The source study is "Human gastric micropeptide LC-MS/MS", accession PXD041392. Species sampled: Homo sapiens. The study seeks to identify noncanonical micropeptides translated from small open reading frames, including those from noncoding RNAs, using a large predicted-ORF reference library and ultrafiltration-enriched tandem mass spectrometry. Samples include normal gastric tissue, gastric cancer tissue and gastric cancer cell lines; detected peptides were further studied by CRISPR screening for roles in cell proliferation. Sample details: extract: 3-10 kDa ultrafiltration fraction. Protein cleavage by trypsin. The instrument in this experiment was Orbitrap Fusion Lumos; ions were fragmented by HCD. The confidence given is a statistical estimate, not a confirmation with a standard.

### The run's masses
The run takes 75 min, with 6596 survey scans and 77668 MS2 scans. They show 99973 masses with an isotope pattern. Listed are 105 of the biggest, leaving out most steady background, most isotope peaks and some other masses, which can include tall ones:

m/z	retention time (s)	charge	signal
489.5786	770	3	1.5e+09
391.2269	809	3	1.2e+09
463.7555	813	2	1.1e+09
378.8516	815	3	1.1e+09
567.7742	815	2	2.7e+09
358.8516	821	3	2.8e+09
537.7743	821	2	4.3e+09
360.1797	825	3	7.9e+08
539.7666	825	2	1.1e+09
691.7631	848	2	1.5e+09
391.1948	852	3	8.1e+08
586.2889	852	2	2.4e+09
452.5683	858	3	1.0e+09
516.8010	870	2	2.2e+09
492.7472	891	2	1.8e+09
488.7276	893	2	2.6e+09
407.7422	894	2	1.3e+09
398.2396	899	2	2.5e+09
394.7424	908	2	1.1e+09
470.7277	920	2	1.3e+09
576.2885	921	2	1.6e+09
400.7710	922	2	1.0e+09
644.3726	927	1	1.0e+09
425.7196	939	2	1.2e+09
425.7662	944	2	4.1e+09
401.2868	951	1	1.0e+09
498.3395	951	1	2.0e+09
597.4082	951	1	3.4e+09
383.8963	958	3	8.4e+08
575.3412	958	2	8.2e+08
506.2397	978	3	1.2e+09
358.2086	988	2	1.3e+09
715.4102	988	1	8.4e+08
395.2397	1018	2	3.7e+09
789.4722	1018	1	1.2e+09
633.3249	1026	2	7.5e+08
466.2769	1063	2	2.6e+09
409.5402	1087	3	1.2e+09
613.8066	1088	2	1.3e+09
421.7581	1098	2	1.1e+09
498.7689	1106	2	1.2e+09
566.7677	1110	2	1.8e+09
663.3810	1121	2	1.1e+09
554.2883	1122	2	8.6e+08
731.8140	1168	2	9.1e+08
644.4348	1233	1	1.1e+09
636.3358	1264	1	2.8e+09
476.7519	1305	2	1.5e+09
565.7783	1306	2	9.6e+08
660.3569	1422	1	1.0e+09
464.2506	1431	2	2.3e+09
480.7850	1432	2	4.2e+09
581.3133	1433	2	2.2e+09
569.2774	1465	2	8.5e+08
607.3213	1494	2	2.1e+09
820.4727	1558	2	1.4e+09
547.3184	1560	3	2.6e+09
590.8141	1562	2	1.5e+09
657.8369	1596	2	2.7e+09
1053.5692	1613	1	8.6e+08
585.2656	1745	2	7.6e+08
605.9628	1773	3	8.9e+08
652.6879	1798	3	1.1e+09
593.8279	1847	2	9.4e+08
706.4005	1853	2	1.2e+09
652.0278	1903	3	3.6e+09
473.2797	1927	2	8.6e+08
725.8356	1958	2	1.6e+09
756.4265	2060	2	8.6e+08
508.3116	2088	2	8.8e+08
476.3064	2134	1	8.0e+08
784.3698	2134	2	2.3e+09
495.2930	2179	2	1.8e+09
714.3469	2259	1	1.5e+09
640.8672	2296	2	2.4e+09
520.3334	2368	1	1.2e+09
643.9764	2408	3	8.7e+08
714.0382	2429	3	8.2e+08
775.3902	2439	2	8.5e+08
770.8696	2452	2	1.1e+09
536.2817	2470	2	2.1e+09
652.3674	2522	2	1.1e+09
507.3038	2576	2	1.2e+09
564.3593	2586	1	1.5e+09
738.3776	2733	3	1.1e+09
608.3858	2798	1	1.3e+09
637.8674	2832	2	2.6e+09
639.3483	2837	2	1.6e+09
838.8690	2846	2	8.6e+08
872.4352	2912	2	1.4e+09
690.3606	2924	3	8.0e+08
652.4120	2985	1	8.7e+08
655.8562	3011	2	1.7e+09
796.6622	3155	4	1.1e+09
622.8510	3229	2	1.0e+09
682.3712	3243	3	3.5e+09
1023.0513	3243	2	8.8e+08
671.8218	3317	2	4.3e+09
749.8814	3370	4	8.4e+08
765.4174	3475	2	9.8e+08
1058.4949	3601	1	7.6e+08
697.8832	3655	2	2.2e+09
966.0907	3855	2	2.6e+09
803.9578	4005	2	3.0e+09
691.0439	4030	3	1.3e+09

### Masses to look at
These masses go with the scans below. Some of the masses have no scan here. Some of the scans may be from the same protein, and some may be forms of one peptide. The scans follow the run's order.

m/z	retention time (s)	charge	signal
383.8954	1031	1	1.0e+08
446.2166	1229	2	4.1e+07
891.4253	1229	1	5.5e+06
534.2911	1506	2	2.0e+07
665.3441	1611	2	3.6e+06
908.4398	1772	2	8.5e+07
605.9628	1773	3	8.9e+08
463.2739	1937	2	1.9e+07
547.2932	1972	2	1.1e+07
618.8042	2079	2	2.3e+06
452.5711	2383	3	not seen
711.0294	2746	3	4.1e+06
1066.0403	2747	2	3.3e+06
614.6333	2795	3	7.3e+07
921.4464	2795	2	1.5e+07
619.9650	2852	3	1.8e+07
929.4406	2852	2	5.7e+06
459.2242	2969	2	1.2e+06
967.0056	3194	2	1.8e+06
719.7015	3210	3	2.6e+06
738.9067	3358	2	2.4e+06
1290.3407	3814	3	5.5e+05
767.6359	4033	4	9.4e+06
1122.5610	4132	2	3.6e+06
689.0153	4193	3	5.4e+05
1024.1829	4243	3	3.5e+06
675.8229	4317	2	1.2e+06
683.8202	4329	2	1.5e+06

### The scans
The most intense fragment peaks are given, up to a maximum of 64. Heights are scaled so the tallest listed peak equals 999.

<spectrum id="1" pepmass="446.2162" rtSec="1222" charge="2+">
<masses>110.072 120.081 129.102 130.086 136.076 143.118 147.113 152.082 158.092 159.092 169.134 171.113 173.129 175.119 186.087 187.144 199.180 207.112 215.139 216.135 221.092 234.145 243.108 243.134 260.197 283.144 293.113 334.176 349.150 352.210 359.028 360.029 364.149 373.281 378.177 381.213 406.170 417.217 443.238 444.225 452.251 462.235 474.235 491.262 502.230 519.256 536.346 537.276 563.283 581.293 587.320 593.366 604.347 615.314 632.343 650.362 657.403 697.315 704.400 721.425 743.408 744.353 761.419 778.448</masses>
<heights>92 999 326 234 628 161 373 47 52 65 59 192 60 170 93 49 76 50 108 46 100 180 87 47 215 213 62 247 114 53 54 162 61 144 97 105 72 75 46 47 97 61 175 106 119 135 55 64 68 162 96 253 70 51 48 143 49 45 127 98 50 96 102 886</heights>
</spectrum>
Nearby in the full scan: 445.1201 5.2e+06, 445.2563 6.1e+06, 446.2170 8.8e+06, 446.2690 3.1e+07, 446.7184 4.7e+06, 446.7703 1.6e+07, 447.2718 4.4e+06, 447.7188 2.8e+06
Peak assignments: 120.081 imm F | 129.102 y1-H2O | 130.086 y1-NH3 | 136.076 imm Y | 147.113 y1 | 216.135 y2-H2O | 234.145 y2 | 283.144 a2 | 364.149 internal-YEA | 381.213 y3 | 452.251 y4 | 563.283 y5-H2O | 581.293 y5 | 744.353 y6
Sequences that fit:
1. FYEAFSK [confident]
Protein: Heat shock protein HSP 90-beta (HSP90AB1, P08238)
Further peaks fit a co-eluting peptide: IGQGYLIK (2+), giving 171.113 b2 | 260.197 y2 | 373.281 y3 | 519.256 b5 | 536.346 y4 | 593.366 y5 | 632.343 b6 | 721.425 y6 | 778.448 y7

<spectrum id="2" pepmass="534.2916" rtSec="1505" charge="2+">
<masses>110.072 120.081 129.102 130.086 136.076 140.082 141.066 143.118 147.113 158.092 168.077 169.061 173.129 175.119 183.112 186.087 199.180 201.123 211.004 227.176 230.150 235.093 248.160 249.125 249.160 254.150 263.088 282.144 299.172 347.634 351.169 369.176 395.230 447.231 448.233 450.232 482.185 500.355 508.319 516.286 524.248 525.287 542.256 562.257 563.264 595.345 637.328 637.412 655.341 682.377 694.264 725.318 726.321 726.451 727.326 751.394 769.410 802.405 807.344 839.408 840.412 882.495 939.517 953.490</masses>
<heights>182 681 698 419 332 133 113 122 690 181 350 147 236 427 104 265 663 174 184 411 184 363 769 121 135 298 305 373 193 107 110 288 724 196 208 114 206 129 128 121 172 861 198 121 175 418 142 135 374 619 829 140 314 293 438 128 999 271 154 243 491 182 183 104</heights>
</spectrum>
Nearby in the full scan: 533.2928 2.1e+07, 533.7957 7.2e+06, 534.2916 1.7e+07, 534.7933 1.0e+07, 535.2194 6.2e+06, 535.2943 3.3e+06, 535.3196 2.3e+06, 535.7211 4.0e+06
Peak assignments: 120.081 imm F | 129.102 y1-H2O | 130.086 y1-NH3 | 147.113 y1 | 158.092 a2 | 168.077 b2-H2O | 169.061 b2-NH3 | 173.129 internal-LS-CO | 183.112 internal-LS-H2O | 186.087 b2 | 201.123 internal-LS | 230.150 y2-H2O | 248.160 y2 | 249.125 internal-FT | 282.144 b3-NH3 | 299.172 b3 | 369.176 b4-NH3 | 395.230 y3 | 508.319 y4 | 525.287 precursor-H2O++ | 542.256 b6-H2O | 595.345 y5 | 655.341 b7-H2O | 682.377 y6 | 751.394 y7-H2O | 769.410 y7 | 802.405 b8-H2O | 882.495 y8 | 939.517 y9
Sequences that fit:
1. QGLSSSIFTK [confident]
Protein: Alpha-aminoadipic semialdehyde dehydrogenase (ALDH7A1, P49419)

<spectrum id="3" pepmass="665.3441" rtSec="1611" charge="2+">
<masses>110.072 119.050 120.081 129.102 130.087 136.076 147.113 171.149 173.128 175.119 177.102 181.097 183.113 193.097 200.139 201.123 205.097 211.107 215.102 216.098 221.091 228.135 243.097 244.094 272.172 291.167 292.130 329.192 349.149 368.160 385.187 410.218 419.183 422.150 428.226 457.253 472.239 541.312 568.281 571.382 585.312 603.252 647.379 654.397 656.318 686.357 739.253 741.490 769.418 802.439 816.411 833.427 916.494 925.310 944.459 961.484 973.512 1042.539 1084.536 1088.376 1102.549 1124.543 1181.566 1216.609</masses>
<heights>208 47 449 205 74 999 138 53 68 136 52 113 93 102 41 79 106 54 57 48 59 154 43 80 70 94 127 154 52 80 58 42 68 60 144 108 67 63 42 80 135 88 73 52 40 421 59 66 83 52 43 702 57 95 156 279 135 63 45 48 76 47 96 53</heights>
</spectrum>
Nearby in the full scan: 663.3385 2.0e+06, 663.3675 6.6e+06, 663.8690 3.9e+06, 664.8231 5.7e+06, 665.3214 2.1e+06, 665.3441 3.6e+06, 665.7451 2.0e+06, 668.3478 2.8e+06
Peak assignments: 110.072 imm H | 120.081 imm F | 129.102 y1-H2O | 130.087 y1-NH3 | 147.113 y1 | 200.139 a2 | 211.107 b2-NH3 | 228.135 b2 | 291.167 y3 | 410.218 y4-H2O | 428.226 y4 | 541.312 y5 | 654.397 y6 | 769.418 y7 | 916.494 y8 | 973.512 y9 | 1084.536 y10-H2O | 1102.549 y10 | 1216.609 y11
Sequences that fit:
1. INEGFDLLHSGK [confident]
Protein: Alcohol dehydrogenase 1A (ADH1A, P07327) (or a close relative)
Further peaks fit a co-eluting peptide: FGYQFTQQGPR (2+), giving 175.119 y1 | 205.097 b2 | 272.172 y2 | 329.192 y3 | 368.160 b3 | 457.253 y4 | 585.312 y5 | 686.357 y6 | 833.427 y7 | 961.484 y8 | 1124.543 y9 | 1181.566 y10

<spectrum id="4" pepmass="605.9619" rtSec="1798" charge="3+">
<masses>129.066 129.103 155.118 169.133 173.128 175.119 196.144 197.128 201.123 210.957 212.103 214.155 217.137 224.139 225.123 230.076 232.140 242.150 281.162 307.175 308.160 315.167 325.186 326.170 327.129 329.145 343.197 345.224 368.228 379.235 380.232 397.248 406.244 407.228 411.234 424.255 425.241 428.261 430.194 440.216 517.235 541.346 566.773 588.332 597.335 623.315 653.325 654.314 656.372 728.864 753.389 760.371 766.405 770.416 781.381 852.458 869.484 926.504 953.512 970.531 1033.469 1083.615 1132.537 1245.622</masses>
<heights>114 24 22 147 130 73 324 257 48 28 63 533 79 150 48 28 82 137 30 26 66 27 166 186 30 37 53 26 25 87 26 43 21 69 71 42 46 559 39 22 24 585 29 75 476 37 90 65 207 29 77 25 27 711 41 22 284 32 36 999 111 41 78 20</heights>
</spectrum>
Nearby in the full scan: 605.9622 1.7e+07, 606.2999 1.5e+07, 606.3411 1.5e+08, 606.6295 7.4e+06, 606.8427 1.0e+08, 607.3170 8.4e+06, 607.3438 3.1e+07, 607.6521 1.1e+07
Peak assignments: 175.119 y1 | 217.137 a2 | 345.224 y3 | 517.235 y9++ | 566.773 y10++ | 623.315 y5 | 728.864 y13++ | 760.371 y6 | 1033.469 y9 | 1132.537 y10 | 1245.622 y11
Sequences that fit:
1. IMDPNIVGSEHYDVAR [probable]
Protein: ATP synthase F(1) complex subunit beta, mitochondrial (ATP5F1B, P06576)

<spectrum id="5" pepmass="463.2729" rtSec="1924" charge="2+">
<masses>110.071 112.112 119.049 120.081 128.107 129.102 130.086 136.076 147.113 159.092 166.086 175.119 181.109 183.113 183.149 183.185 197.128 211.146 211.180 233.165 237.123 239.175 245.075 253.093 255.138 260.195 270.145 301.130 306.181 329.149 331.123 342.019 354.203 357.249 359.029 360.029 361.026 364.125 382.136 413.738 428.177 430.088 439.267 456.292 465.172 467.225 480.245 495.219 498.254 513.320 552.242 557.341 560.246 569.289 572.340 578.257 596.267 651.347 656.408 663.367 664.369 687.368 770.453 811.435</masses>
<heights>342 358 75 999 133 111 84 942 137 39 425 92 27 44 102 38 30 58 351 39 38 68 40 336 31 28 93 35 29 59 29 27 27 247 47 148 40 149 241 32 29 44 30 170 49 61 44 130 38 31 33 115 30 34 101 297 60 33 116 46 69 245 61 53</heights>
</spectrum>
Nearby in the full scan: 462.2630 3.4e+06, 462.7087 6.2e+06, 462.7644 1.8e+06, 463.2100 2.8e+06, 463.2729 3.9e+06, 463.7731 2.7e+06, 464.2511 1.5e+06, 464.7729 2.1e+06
Peak assignments: 129.102 y1-H2O | 130.086 y1-NH3 | 147.113 y1 | 211.180 a2 | 239.175 b2 | 260.195 y2 | 354.203 b3 | 357.249 y3 | 480.245 b5-H2O | 498.254 b5 | 569.289 b6 | 572.340 y6 | 687.368 y7
Sequences that fit:
1. [Delta:H(2)C(2)]-VLDSGAPIK [probable]
Protein: ATP synthase F(1) complex subunit beta, mitochondrial (ATP5F1B, P06576)

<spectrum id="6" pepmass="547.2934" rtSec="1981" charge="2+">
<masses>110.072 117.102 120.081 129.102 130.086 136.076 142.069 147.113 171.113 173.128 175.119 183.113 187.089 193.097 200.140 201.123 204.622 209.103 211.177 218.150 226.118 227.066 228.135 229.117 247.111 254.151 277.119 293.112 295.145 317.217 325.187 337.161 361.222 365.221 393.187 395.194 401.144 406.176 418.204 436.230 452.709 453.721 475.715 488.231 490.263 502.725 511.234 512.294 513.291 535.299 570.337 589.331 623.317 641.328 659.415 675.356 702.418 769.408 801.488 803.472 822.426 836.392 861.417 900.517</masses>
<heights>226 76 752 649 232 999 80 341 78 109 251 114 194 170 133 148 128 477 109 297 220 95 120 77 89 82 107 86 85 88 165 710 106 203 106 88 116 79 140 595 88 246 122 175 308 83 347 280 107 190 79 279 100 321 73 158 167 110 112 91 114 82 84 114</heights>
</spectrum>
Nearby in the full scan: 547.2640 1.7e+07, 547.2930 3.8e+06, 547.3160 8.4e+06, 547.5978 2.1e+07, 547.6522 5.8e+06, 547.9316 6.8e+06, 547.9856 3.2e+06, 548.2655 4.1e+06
Peak assignments: nothing assigned
Sequences that fit: none found

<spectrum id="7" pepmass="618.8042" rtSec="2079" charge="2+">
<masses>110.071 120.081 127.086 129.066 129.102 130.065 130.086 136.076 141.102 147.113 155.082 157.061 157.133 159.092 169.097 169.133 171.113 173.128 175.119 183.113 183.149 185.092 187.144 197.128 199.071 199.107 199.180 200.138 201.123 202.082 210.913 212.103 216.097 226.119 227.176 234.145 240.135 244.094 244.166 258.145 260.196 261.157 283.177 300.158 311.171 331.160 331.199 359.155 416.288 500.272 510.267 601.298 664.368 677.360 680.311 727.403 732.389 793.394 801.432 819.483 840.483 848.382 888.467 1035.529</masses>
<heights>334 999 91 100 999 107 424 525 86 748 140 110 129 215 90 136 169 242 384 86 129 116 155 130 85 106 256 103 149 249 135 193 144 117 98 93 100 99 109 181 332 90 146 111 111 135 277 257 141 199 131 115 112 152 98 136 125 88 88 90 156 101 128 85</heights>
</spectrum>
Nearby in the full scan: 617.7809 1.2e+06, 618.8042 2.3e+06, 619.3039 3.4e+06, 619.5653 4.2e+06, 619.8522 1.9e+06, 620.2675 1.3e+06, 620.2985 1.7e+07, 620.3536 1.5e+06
Peak assignments: 120.081 imm F | 129.102 y1-H2O | 130.086 y1-NH3 | 147.113 y1 | 201.123 a2 | 258.145 y2-H2O | 500.272 y4-NH3 | 664.368 y5 | 793.394 y6 | 848.382 b7
Sequences that fit:
1. DLQSEFQLEK [probable]
Protein: Kinesin-like protein KIF17 (KIF17, Q9P2E2)

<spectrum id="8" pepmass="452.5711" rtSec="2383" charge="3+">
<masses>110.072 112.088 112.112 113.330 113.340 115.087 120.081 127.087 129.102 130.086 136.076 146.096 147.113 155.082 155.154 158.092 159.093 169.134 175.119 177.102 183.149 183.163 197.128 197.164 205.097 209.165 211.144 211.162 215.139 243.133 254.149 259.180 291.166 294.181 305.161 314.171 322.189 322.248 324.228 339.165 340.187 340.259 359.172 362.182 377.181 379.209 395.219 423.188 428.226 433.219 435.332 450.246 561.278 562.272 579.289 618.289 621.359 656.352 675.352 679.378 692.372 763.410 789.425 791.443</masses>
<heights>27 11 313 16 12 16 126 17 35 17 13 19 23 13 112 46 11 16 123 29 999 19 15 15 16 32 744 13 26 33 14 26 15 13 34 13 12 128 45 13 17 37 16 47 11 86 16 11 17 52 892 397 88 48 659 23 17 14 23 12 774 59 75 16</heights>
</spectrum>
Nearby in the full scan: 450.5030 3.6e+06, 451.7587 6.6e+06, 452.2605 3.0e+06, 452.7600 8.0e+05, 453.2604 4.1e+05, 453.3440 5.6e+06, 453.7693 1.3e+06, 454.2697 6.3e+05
Peak assignments: nothing assigned
Sequences that fit: unknown

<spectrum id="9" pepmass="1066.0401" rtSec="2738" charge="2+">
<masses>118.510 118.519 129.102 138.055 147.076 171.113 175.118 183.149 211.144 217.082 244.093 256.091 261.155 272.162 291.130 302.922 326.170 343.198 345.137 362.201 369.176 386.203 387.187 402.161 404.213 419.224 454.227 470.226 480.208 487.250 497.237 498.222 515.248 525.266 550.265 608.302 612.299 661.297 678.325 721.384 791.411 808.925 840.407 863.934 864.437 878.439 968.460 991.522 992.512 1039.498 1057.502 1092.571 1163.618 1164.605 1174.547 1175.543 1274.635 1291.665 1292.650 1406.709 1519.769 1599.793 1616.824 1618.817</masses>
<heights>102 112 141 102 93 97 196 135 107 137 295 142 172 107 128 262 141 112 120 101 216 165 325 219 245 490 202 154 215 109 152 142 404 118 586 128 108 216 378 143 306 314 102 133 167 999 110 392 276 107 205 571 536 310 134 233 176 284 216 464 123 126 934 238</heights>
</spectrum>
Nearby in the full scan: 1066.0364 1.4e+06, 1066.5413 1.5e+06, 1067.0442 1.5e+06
Peak assignments: 129.102 y1-H2O | 171.113 b2 | 183.149 internal-PL-CO | 211.144 internal-PL | 217.082 internal-TD | 244.093 internal-DQ | 261.155 y2 | 272.162 b3 | 326.170 internal-PLD | 345.137 internal-TDQ | 362.201 y3 | 369.176 b4-H2O | 387.187 b4 | 402.161 internal-GTDQ | 419.224 y4 | 454.227 internal-DQPL | 487.250 a5 | 497.237 b5-H2O | 498.222 b5-NH3 | 515.248 b5 | 525.266 internal-PLDQA | 550.265 y5 | 612.299 b6 | 661.297 y6-NH3 | 678.325 y6 | 791.411 y7 | 808.925 y15++ | 840.407 b8 | 863.934 y16-H2O++ | 864.437 y16-NH3++ | 878.439 y8 | 968.460 b9 | 991.522 y9 | 1039.498 b10 | 1092.571 y10 | 1163.618 y11 | 1274.635 y12-NH3 | 1291.665 y12 | 1406.709 y13 | 1519.769 y14 | 1599.793 y15-NH3 | 1616.824 y15
Sequences that fit:
1. LGTDQPLDQATISLQMGTNK [confident]
Protein: Calponin-1 (CNN1, P51911)

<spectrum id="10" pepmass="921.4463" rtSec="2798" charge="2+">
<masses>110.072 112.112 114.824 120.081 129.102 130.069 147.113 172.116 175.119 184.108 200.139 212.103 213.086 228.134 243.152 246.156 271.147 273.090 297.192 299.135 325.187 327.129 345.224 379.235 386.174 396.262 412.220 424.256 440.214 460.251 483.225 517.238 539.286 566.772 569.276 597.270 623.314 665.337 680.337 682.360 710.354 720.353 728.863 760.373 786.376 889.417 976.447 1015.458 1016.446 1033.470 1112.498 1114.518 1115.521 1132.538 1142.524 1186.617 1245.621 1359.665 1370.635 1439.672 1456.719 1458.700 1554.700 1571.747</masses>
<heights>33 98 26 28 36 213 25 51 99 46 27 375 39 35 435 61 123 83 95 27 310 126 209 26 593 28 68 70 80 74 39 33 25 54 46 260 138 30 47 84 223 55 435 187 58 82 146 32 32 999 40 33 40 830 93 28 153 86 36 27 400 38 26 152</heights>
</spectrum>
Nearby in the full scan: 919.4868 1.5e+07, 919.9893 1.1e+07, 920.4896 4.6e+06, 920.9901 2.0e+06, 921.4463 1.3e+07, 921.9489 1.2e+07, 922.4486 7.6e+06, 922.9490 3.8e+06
Against scan 4, the neutral mass is about 26.01 Da heavier. The peaks in common include that scan's y5, y6, y9, y9++, y10, y10++, y11 and y13++.
Peak assignments: 110.072 imm H | 112.112 a1 | 175.119 y1 | 184.108 internal-PN-CO | 200.139 internal-NI-CO | 212.103 internal-PN | 213.086 internal-DP | 228.134 internal-NI | 243.152 a2 | 246.156 y2 | 271.147 b2 | 325.187 internal-PNI | 327.129 internal-DPN | 345.224 y3 | 386.174 b3 | 424.256 internal-PNIV | 440.214 internal-DPNI | 460.251 y4 | 483.225 b4 | 517.238 y9++ | 566.772 y10++ | 569.276 a5 | 597.270 b5 | 623.314 y5 | 680.337 y12++ | 682.360 a6 | 710.354 b6 | 720.353 y13-NH3++ | 728.863 y13++ | 760.373 y6 | 786.376 y14++ | 889.417 y7 | 976.447 y8 | 1015.458 y9-H2O | 1016.446 y9-NH3 | 1033.470 y9 | 1114.518 y10-H2O | 1115.521 y10-NH3 | 1132.538 y10 | 1245.621 y11 | 1359.665 y12 | 1456.719 y13 | 1571.747 y14
Sequences that fit:
1. [Delta:H(2)C(2)]-IMDPNIVGSEHYDVAR [probable]
Protein: ATP synthase F(1) complex subunit beta, mitochondrial (ATP5F1B, P06576)

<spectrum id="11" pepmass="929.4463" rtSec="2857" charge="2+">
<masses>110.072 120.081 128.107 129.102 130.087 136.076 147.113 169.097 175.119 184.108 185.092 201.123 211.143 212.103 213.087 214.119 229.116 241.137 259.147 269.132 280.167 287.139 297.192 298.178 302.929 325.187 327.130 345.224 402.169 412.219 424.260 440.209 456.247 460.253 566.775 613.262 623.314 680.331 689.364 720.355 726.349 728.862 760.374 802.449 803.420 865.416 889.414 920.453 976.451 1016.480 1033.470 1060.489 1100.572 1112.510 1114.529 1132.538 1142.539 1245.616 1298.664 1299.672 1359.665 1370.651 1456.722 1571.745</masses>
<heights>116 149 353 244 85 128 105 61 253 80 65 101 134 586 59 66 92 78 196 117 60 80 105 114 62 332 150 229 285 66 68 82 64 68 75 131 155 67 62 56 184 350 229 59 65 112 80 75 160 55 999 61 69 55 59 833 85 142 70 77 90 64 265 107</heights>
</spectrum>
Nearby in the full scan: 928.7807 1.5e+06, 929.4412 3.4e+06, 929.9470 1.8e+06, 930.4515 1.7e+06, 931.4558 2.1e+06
Against scan 10, this peptide measures about 16.00 Da heavier. Shared peaks include scan 10's y10, y10++, y11, y12, y12++, y13, y13++ and y14. Shifted by that mass: that scan's b2 to 287.139, b3 to 402.169, b5 to 613.262, b6 to 726.349.
Peak assignments: 110.072 imm H | 136.076 imm Y | 175.119 y1 | 184.108 internal-PN-CO | 185.092 internal-DP-CO | 212.103 internal-PN | 213.087 internal-DP | 259.147 a2 | 269.132 b2-H2O | 287.139 b2 | 325.187 internal-PNI | 327.130 internal-DPN | 345.224 y3 | 402.169 b3 | 460.253 y4 | 566.775 y10++ | 613.262 b5 | 623.314 y5 | 680.331 y12++ | 720.355 y13-NH3++ | 726.349 b6 | 728.862 y13++ | 760.374 y6 | 865.416 b8-NH3 | 889.414 y7 | 976.451 y8 | 1033.470 y9 | 1114.529 y10-H2O | 1132.538 y10 | 1245.616 y11 | 1359.665 y12 | 1456.722 y13 | 1571.745 y14
Sequences that fit:
1. [Delta:H(2)C(2)]-IM[Oxidation]DPNIVGSEHYDVAR [probable]
Protein: ATP synthase F(1) complex subunit beta, mitochondrial (ATP5F1B, P06576)

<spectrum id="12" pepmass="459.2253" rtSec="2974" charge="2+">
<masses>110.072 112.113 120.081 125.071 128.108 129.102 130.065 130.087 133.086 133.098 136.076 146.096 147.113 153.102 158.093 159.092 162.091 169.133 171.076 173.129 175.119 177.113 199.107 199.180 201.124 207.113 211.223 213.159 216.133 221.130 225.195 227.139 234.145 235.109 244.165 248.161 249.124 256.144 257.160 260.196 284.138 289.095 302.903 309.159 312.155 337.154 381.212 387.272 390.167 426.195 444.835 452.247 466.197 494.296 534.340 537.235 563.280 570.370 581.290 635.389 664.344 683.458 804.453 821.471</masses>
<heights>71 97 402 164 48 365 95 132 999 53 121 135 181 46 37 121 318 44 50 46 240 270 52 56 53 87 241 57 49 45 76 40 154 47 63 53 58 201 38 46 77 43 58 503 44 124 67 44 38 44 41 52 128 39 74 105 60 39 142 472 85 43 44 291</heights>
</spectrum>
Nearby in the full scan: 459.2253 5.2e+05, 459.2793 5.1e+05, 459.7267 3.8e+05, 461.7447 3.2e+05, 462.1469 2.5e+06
Relative to scan 1, this peptide measures about 26.02 Da heavier. Shared peaks include scan 1's y1, y2, y3, y4 and y5.
Peak assignments: 120.081 imm F | 129.102 y1-H2O | 130.087 y1-NH3 | 136.076 imm Y | 146.096 a1 | 147.113 y1 | 216.133 y2-H2O | 234.145 y2 | 309.159 a2 | 337.154 b2 | 381.212 y3 | 452.247 y4 | 466.197 b3 | 537.235 b4 | 563.280 y5-H2O | 581.290 y5
Sequences that fit:
1. [Delta:H(2)C(2)]-FYEAFSK [probable]
Protein: Heat shock protein HSP 90-beta (HSP90AB1, P08238)

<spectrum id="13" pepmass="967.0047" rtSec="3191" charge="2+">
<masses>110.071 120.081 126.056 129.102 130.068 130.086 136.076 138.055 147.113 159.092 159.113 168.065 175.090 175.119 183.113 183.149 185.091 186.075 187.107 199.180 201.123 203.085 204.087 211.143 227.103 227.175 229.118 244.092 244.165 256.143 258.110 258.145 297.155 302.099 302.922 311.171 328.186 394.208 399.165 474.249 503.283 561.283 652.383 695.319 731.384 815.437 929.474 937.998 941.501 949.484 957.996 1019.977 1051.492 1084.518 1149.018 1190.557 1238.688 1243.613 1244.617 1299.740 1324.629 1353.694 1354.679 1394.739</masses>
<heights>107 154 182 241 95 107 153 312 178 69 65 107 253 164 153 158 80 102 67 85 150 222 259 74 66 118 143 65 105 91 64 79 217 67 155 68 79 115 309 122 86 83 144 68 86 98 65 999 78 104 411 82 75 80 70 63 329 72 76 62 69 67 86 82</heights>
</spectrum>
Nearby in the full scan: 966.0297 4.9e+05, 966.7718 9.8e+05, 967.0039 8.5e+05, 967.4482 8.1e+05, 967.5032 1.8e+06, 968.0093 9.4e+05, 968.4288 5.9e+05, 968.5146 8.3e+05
Peak assignments: 110.071 imm H | 129.102 y1-H2O | 130.086 y1-NH3 | 136.076 imm Y | 147.113 y1 | 159.092 imm W | 183.113 b2 | 297.155 b3 | 311.171 internal-PNV | 394.208 b4 | 399.165 internal-PWD | 652.383 y6 | 695.319 b6 | 815.437 y7 | 957.996 precursor-H2O++ | 1238.688 y11 | 1353.694 y12
Sequences that fit:
1. [Delta:H(2)C(2)]-VGNPWDPNVLYGPLHTK [probable]
Protein: Alpha-aminoadipic semialdehyde dehydrogenase (ALDH7A1, P49419)

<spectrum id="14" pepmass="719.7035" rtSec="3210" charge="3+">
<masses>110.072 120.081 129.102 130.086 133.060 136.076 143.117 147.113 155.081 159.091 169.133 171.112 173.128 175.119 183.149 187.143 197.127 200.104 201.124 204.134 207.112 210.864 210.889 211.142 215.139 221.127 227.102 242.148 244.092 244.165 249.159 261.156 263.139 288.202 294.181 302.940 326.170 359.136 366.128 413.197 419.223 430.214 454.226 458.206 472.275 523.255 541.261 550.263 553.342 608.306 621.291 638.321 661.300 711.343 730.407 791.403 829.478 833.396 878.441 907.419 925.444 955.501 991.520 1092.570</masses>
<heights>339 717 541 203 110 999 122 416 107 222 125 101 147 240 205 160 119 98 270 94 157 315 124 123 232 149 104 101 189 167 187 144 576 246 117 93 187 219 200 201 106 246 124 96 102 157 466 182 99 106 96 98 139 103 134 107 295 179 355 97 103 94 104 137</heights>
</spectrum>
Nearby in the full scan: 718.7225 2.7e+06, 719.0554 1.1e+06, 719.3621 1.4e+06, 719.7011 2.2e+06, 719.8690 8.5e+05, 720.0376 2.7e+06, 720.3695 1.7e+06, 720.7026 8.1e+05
Relative to scan 9, this peptide measures about 26.02 Da heavier. The peaks in common include that scan's y2, y4, y5, y7, y8, y9 and y10. Shifted by that mass: that scan's b5 to 541.261, b6 to 638.321.
Peak assignments: 129.102 y1-H2O | 130.086 y1-NH3 | 147.113 y1 | 169.133 a2 | 197.127 b2 | 261.156 y2 | 326.170 internal-PLD | 413.197 b4 | 419.223 y4 | 430.214 internal-LQMG | 454.226 internal-DQPL | 523.255 b5-H2O | 541.261 b5 | 550.263 y5 | 621.291 b6-NH3 | 638.321 b6 | 661.300 y6-NH3 | 791.403 y7 | 878.441 y8 | 991.520 y9 | 1092.570 y10
Sequences that fit:
1. [Delta:H(2)C(2)]-LGTDQPLDQATISLQMGTNK [probable]
Protein: Calponin-1 (CNN1, P51911)

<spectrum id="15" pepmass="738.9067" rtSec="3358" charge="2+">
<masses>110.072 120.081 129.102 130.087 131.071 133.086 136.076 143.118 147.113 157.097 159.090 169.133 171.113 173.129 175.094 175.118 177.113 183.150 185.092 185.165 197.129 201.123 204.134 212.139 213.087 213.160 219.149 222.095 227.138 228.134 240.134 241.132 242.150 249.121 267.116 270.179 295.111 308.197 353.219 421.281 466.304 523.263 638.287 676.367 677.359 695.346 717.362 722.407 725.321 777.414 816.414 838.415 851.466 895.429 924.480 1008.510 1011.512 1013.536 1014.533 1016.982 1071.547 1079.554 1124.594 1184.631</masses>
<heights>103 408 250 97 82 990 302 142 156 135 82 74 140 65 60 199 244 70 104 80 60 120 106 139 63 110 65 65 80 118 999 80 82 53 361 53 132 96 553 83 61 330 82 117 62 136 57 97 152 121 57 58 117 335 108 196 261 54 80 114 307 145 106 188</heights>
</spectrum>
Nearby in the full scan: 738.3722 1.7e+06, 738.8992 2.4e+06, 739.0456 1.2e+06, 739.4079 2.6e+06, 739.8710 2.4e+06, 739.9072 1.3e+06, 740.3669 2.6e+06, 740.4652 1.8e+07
Peak assignments: 120.081 imm F | 129.102 y1-H2O | 130.087 y1-NH3 | 147.113 y1 | 204.134 y2 | 212.139 a2 | 240.134 b2 | 353.219 b3 | 466.304 b4 | 676.367 y7 | 777.414 y8 | 924.480 y9 | 1011.512 y10 | 1124.594 y11
Sequences that fit:
1. [Delta:H(2)C(2)]-VNLLSFTGSTQVGK [probable]
Protein: Alpha-aminoadipic semialdehyde dehydrogenase (ALDH7A1, P49419)

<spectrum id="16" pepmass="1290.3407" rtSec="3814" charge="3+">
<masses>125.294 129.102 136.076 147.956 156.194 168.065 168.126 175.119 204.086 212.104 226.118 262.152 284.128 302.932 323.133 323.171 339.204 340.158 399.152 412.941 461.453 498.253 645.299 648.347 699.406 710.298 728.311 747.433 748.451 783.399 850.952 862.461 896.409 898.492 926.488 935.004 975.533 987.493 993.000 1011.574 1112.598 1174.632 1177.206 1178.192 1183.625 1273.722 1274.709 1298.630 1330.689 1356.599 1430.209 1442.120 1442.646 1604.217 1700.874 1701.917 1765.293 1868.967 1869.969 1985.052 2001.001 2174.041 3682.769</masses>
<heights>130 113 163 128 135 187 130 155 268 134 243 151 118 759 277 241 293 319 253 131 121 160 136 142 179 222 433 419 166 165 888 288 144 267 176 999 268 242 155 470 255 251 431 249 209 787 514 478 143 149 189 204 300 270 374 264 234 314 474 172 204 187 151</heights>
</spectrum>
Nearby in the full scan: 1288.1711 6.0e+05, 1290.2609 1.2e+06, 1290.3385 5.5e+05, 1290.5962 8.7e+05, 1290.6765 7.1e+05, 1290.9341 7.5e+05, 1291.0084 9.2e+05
Peak assignments: nothing assigned
Sequences that fit: none found

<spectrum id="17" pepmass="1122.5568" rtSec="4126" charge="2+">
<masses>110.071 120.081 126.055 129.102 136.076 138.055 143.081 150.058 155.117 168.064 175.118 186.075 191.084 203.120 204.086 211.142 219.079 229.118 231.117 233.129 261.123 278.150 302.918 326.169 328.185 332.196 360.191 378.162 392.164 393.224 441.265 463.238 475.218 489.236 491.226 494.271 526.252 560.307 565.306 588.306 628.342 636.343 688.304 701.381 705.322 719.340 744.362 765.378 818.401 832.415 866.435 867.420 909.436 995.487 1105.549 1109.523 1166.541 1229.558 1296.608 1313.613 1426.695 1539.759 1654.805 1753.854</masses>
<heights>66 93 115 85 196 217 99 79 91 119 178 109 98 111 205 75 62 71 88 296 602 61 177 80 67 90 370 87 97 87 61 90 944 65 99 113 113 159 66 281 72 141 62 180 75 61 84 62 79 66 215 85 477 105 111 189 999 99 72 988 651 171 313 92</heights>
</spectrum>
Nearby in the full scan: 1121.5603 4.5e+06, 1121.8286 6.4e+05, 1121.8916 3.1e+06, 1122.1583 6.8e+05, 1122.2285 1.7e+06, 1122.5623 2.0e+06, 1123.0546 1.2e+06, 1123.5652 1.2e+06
Peak assignments: 120.081 imm F | 136.076 imm Y | 143.081 internal-AA | 175.118 y1 | 203.120 a2 | 229.118 internal-DI | 231.117 b2 | 233.129 internal-PY-CO | 261.123 internal-PY | 328.185 internal-VDI | 360.191 internal-PYV | 378.162 internal-YVD | 392.164 internal-MPY | 393.224 y3 | 463.238 a4 | 475.218 internal-PYVD | 491.226 b4 | 494.271 y4 | 565.306 y5 | 636.343 y6 | 701.381 internal-PYVDIL | 705.322 b6 | 765.378 y7 | 818.401 b7 | 866.435 y8 | 995.487 y9 | 1109.523 y10 | 1166.541 y11 | 1296.608 y12-NH3 | 1313.613 y12 | 1426.695 y13 | 1539.759 y14 | 1654.805 y15 | 1753.854 y16
Sequences that fit:
1. VMPYVDILFGNETEAATFAR [confident]
Protein: Adenosine kinase (ADK, P55263)

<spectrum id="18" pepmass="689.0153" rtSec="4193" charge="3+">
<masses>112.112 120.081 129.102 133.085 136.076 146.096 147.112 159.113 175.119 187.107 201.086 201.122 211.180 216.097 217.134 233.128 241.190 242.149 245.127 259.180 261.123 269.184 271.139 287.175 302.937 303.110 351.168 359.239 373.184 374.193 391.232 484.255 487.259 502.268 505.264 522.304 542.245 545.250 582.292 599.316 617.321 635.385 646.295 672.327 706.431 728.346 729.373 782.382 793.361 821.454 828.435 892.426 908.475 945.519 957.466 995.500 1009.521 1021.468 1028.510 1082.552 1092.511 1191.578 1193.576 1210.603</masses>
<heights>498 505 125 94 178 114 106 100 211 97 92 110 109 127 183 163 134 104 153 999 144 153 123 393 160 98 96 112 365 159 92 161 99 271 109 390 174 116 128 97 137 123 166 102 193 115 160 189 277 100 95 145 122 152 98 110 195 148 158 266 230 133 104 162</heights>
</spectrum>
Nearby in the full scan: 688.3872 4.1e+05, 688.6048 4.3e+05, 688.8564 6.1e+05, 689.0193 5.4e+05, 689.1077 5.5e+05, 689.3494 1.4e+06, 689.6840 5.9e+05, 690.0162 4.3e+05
Peak assignments: 120.081 imm F | 129.102 y1-H2O | 146.096 a1 | 147.112 y1 | 187.107 y2-NH3 | 201.086 internal-AE | 201.122 internal-LS | 216.097 internal-SQ | 217.134 internal-PF-CO | 245.127 internal-PF | 259.180 a2 | 287.175 b2 | 351.168 y3 | 373.184 internal-QPF | 484.255 b4-H2O | 502.268 b4 | 545.250 y5 | 582.292 b5-NH3 | 599.316 b5 | 646.295 y6 | 782.382 y14++ | 793.361 y7 | 828.435 y8-CH4SO | 892.426 y8 | 1021.468 y9 | 1028.510 y10-CH4SO | 1092.511 y10 | 1191.578 y11
Sequences that fit:
1. [Delta:H(2)C(2)]-FLSQPFQVAEVFTGHM[Oxidation]GK [probable]
Protein: ATP synthase F(1) complex subunit beta, mitochondrial (ATP5F1B, P06576)

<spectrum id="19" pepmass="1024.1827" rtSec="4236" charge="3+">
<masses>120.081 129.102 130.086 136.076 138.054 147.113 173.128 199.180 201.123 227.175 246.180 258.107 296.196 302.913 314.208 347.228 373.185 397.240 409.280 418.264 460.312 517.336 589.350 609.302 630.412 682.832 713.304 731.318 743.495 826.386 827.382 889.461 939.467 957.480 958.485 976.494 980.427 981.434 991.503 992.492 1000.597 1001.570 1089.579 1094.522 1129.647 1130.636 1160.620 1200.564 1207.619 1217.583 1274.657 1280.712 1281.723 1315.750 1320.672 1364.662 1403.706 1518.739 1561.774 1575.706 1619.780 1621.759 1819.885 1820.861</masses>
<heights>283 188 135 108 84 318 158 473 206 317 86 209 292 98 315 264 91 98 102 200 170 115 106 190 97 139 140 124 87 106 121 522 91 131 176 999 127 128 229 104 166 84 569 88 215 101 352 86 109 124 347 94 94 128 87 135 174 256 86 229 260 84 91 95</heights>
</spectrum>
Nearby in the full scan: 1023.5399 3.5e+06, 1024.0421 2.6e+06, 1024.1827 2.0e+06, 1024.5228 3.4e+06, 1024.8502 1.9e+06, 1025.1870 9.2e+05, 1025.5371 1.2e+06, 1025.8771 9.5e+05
Peak assignments: 120.081 imm F | 129.102 y1-H2O | 130.086 y1-NH3 | 147.113 y1 | 201.123 y4-NH3++ | 296.196 internal-LVT-H2O | 314.208 internal-LVT | 373.185 b3 | 418.264 y4 | 517.336 y5 | 609.302 b11++ | 630.412 y6 | 682.832 b12++ | 743.495 y7 | 991.503 b9 | 1000.597 y9 | 1129.647 y10 | 1200.564 b11-NH3 | 1217.583 b11 | 1315.750 y12 | 1364.662 b12
Sequences that fit:
1. [Delta:H(2)C(2)]-QFAPIHAEAPEFMEMSVEQEILVTGIK [unlikely]
Protein: ATP synthase F(1) complex subunit beta, mitochondrial (ATP5F1B, P06576), if the peptide is right

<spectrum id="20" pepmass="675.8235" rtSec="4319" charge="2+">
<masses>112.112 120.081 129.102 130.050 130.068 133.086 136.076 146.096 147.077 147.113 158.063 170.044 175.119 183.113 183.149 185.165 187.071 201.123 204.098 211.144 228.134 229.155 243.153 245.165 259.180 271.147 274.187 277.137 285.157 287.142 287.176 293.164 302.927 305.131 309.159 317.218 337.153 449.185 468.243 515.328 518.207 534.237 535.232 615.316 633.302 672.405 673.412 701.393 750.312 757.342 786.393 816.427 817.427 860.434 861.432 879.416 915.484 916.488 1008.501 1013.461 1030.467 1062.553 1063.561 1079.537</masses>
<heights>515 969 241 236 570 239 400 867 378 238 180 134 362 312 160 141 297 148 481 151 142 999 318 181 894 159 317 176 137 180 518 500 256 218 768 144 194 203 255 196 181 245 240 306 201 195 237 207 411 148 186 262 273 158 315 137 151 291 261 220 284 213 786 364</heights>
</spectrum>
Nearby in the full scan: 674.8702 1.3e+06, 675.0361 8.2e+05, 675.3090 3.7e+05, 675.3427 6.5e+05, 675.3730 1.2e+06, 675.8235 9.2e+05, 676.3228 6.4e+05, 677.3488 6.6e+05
Peak assignments: 120.081 imm F | 130.050 y1-NH3 | 130.068 a1 | 147.077 y1 | 158.063 b1 | 187.071 y2-NH3 | 204.098 y2 | 277.137 a2 | 285.157 internal-LGN | 305.131 b2 | 449.185 b4 | 518.207 b5-H2O | 750.312 b7
Sequences that fit:
1. [Delta:H(2)C(2)]-MFGSSVDLGNLGQ [probable]
Protein: cAMP-dependent protein kinase type II-alpha regulatory subunit (PRKAR2A, P13861)

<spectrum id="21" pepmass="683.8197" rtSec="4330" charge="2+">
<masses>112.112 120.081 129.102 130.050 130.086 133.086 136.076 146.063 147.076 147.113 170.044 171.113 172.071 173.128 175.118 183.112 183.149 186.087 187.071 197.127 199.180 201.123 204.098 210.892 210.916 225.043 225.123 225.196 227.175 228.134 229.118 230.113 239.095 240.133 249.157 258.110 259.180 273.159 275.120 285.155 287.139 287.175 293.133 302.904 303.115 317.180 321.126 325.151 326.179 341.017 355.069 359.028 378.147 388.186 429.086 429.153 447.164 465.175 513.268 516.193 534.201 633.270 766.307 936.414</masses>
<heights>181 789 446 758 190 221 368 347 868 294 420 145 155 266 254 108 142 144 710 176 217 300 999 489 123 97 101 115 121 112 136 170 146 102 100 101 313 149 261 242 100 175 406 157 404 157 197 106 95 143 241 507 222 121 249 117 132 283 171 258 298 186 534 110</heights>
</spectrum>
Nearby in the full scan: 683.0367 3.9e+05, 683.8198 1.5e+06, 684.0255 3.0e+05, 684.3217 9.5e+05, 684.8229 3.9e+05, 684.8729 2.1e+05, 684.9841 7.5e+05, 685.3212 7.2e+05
Against scan 20, the neutral mass is about 15.99 Da heavier. Shared peaks include that scan's y1 and y2. Moved by the same mass: scan 20's b2 to 321.126, b4 to 465.175, b7 to 766.307.
Peak assignments: 120.081 imm F | 130.050 y1-NH3 | 146.063 a1 | 147.076 y1 | 171.113 internal-LG | 172.071 internal-GN | 186.087 y2-H2O | 187.071 y2-NH3 | 201.123 internal-DL-CO | 204.098 y2 | 228.134 internal-NL | 229.118 internal-DL | 285.155 internal-LGN | 293.133 a2 | 303.115 b2-H2O | 317.180 y3 | 321.126 b2 | 378.147 b3 | 447.164 b4-H2O | 465.175 b4 | 534.201 b5-H2O | 633.270 b6-H2O | 766.307 b7 | 936.414 b9
Sequences that fit:
1. [Delta:H(2)C(2)]-M[Oxidation]FGSSVDLGNLGQ [probable]
Protein: cAMP-dependent protein kinase type II-alpha regulatory subunit (PRKAR2A, P13861)

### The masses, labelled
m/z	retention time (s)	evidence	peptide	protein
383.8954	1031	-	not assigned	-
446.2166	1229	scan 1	FYEAFSK	HSP90AB1
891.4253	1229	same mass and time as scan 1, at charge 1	FYEAFSK	HSP90AB1
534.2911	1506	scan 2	QGLSSSIFTK	ALDH7A1
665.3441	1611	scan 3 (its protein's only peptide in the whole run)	INEGFDLLHSGK	ADH1A (or a close relative) (rests on one peptide)
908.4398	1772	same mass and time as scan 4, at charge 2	IMDPNIVGSEHYDVAR	ATP5F1B
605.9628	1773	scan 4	IMDPNIVGSEHYDVAR	ATP5F1B
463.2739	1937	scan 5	[Delta:H(2)C(2)]-VLDSGAPIK	ATP5F1B
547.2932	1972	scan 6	not assigned	-
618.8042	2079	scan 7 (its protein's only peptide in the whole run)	DLQSEFQLEK	KIF17 (rests on one peptide)
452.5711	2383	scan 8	not assigned	-
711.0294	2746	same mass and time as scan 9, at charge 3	LGTDQPLDQATISLQMGTNK	CNN1
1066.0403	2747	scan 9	LGTDQPLDQATISLQMGTNK	CNN1
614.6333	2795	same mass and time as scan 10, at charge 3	[Delta:H(2)C(2)]-IMDPNIVGSEHYDVAR	ATP5F1B
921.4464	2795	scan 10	[Delta:H(2)C(2)]-IMDPNIVGSEHYDVAR	ATP5F1B
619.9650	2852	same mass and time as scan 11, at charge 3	[Delta:H(2)C(2)]-IM[Oxidation]DPNIVGSEHYDVAR	ATP5F1B
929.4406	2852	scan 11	[Delta:H(2)C(2)]-IM[Oxidation]DPNIVGSEHYDVAR	ATP5F1B
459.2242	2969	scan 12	[Delta:H(2)C(2)]-FYEAFSK	HSP90AB1
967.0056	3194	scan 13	[Delta:H(2)C(2)]-VGNPWDPNVLYGPLHTK	ALDH7A1
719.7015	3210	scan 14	[Delta:H(2)C(2)]-LGTDQPLDQATISLQMGTNK	CNN1
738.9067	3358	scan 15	[Delta:H(2)C(2)]-VNLLSFTGSTQVGK	ALDH7A1
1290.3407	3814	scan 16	not assigned	-
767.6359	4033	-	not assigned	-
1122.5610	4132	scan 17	VMPYVDILFGNETEAATFAR	ADK
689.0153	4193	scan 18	[Delta:H(2)C(2)]-FLSQPFQVAEVFTGHM[Oxidation]GK	ATP5F1B
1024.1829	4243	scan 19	[Delta:H(2)C(2)]-QFAPIHAEAPEFMEMSVEQEILVTGIK (only a guess)	ATP5F1B, if the peptide is right
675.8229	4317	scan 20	[Delta:H(2)C(2)]-MFGSSVDLGNLGQ	PRKAR2A
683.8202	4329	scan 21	[Delta:H(2)C(2)]-M[Oxidation]FGSSVDLGNLGQ	PRKAR2A

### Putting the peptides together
- Scans 2, 13 and 15: 3 peptides of Alpha-aminoadipic semialdehyde dehydrogenase (ALDH7A1, P49419). These scans cover residues 267-280, 359-375 and 453-462 of its 539 residues.
- Scans 4, 5, 10, 11 and 18: 3 peptides of ATP synthase F(1) complex subunit beta, mitochondrial (ATP5F1B, P06576). These scans cover residues 125-133, 407-422 and 463-480 of its 529 residues. Scan 19 may belong here too.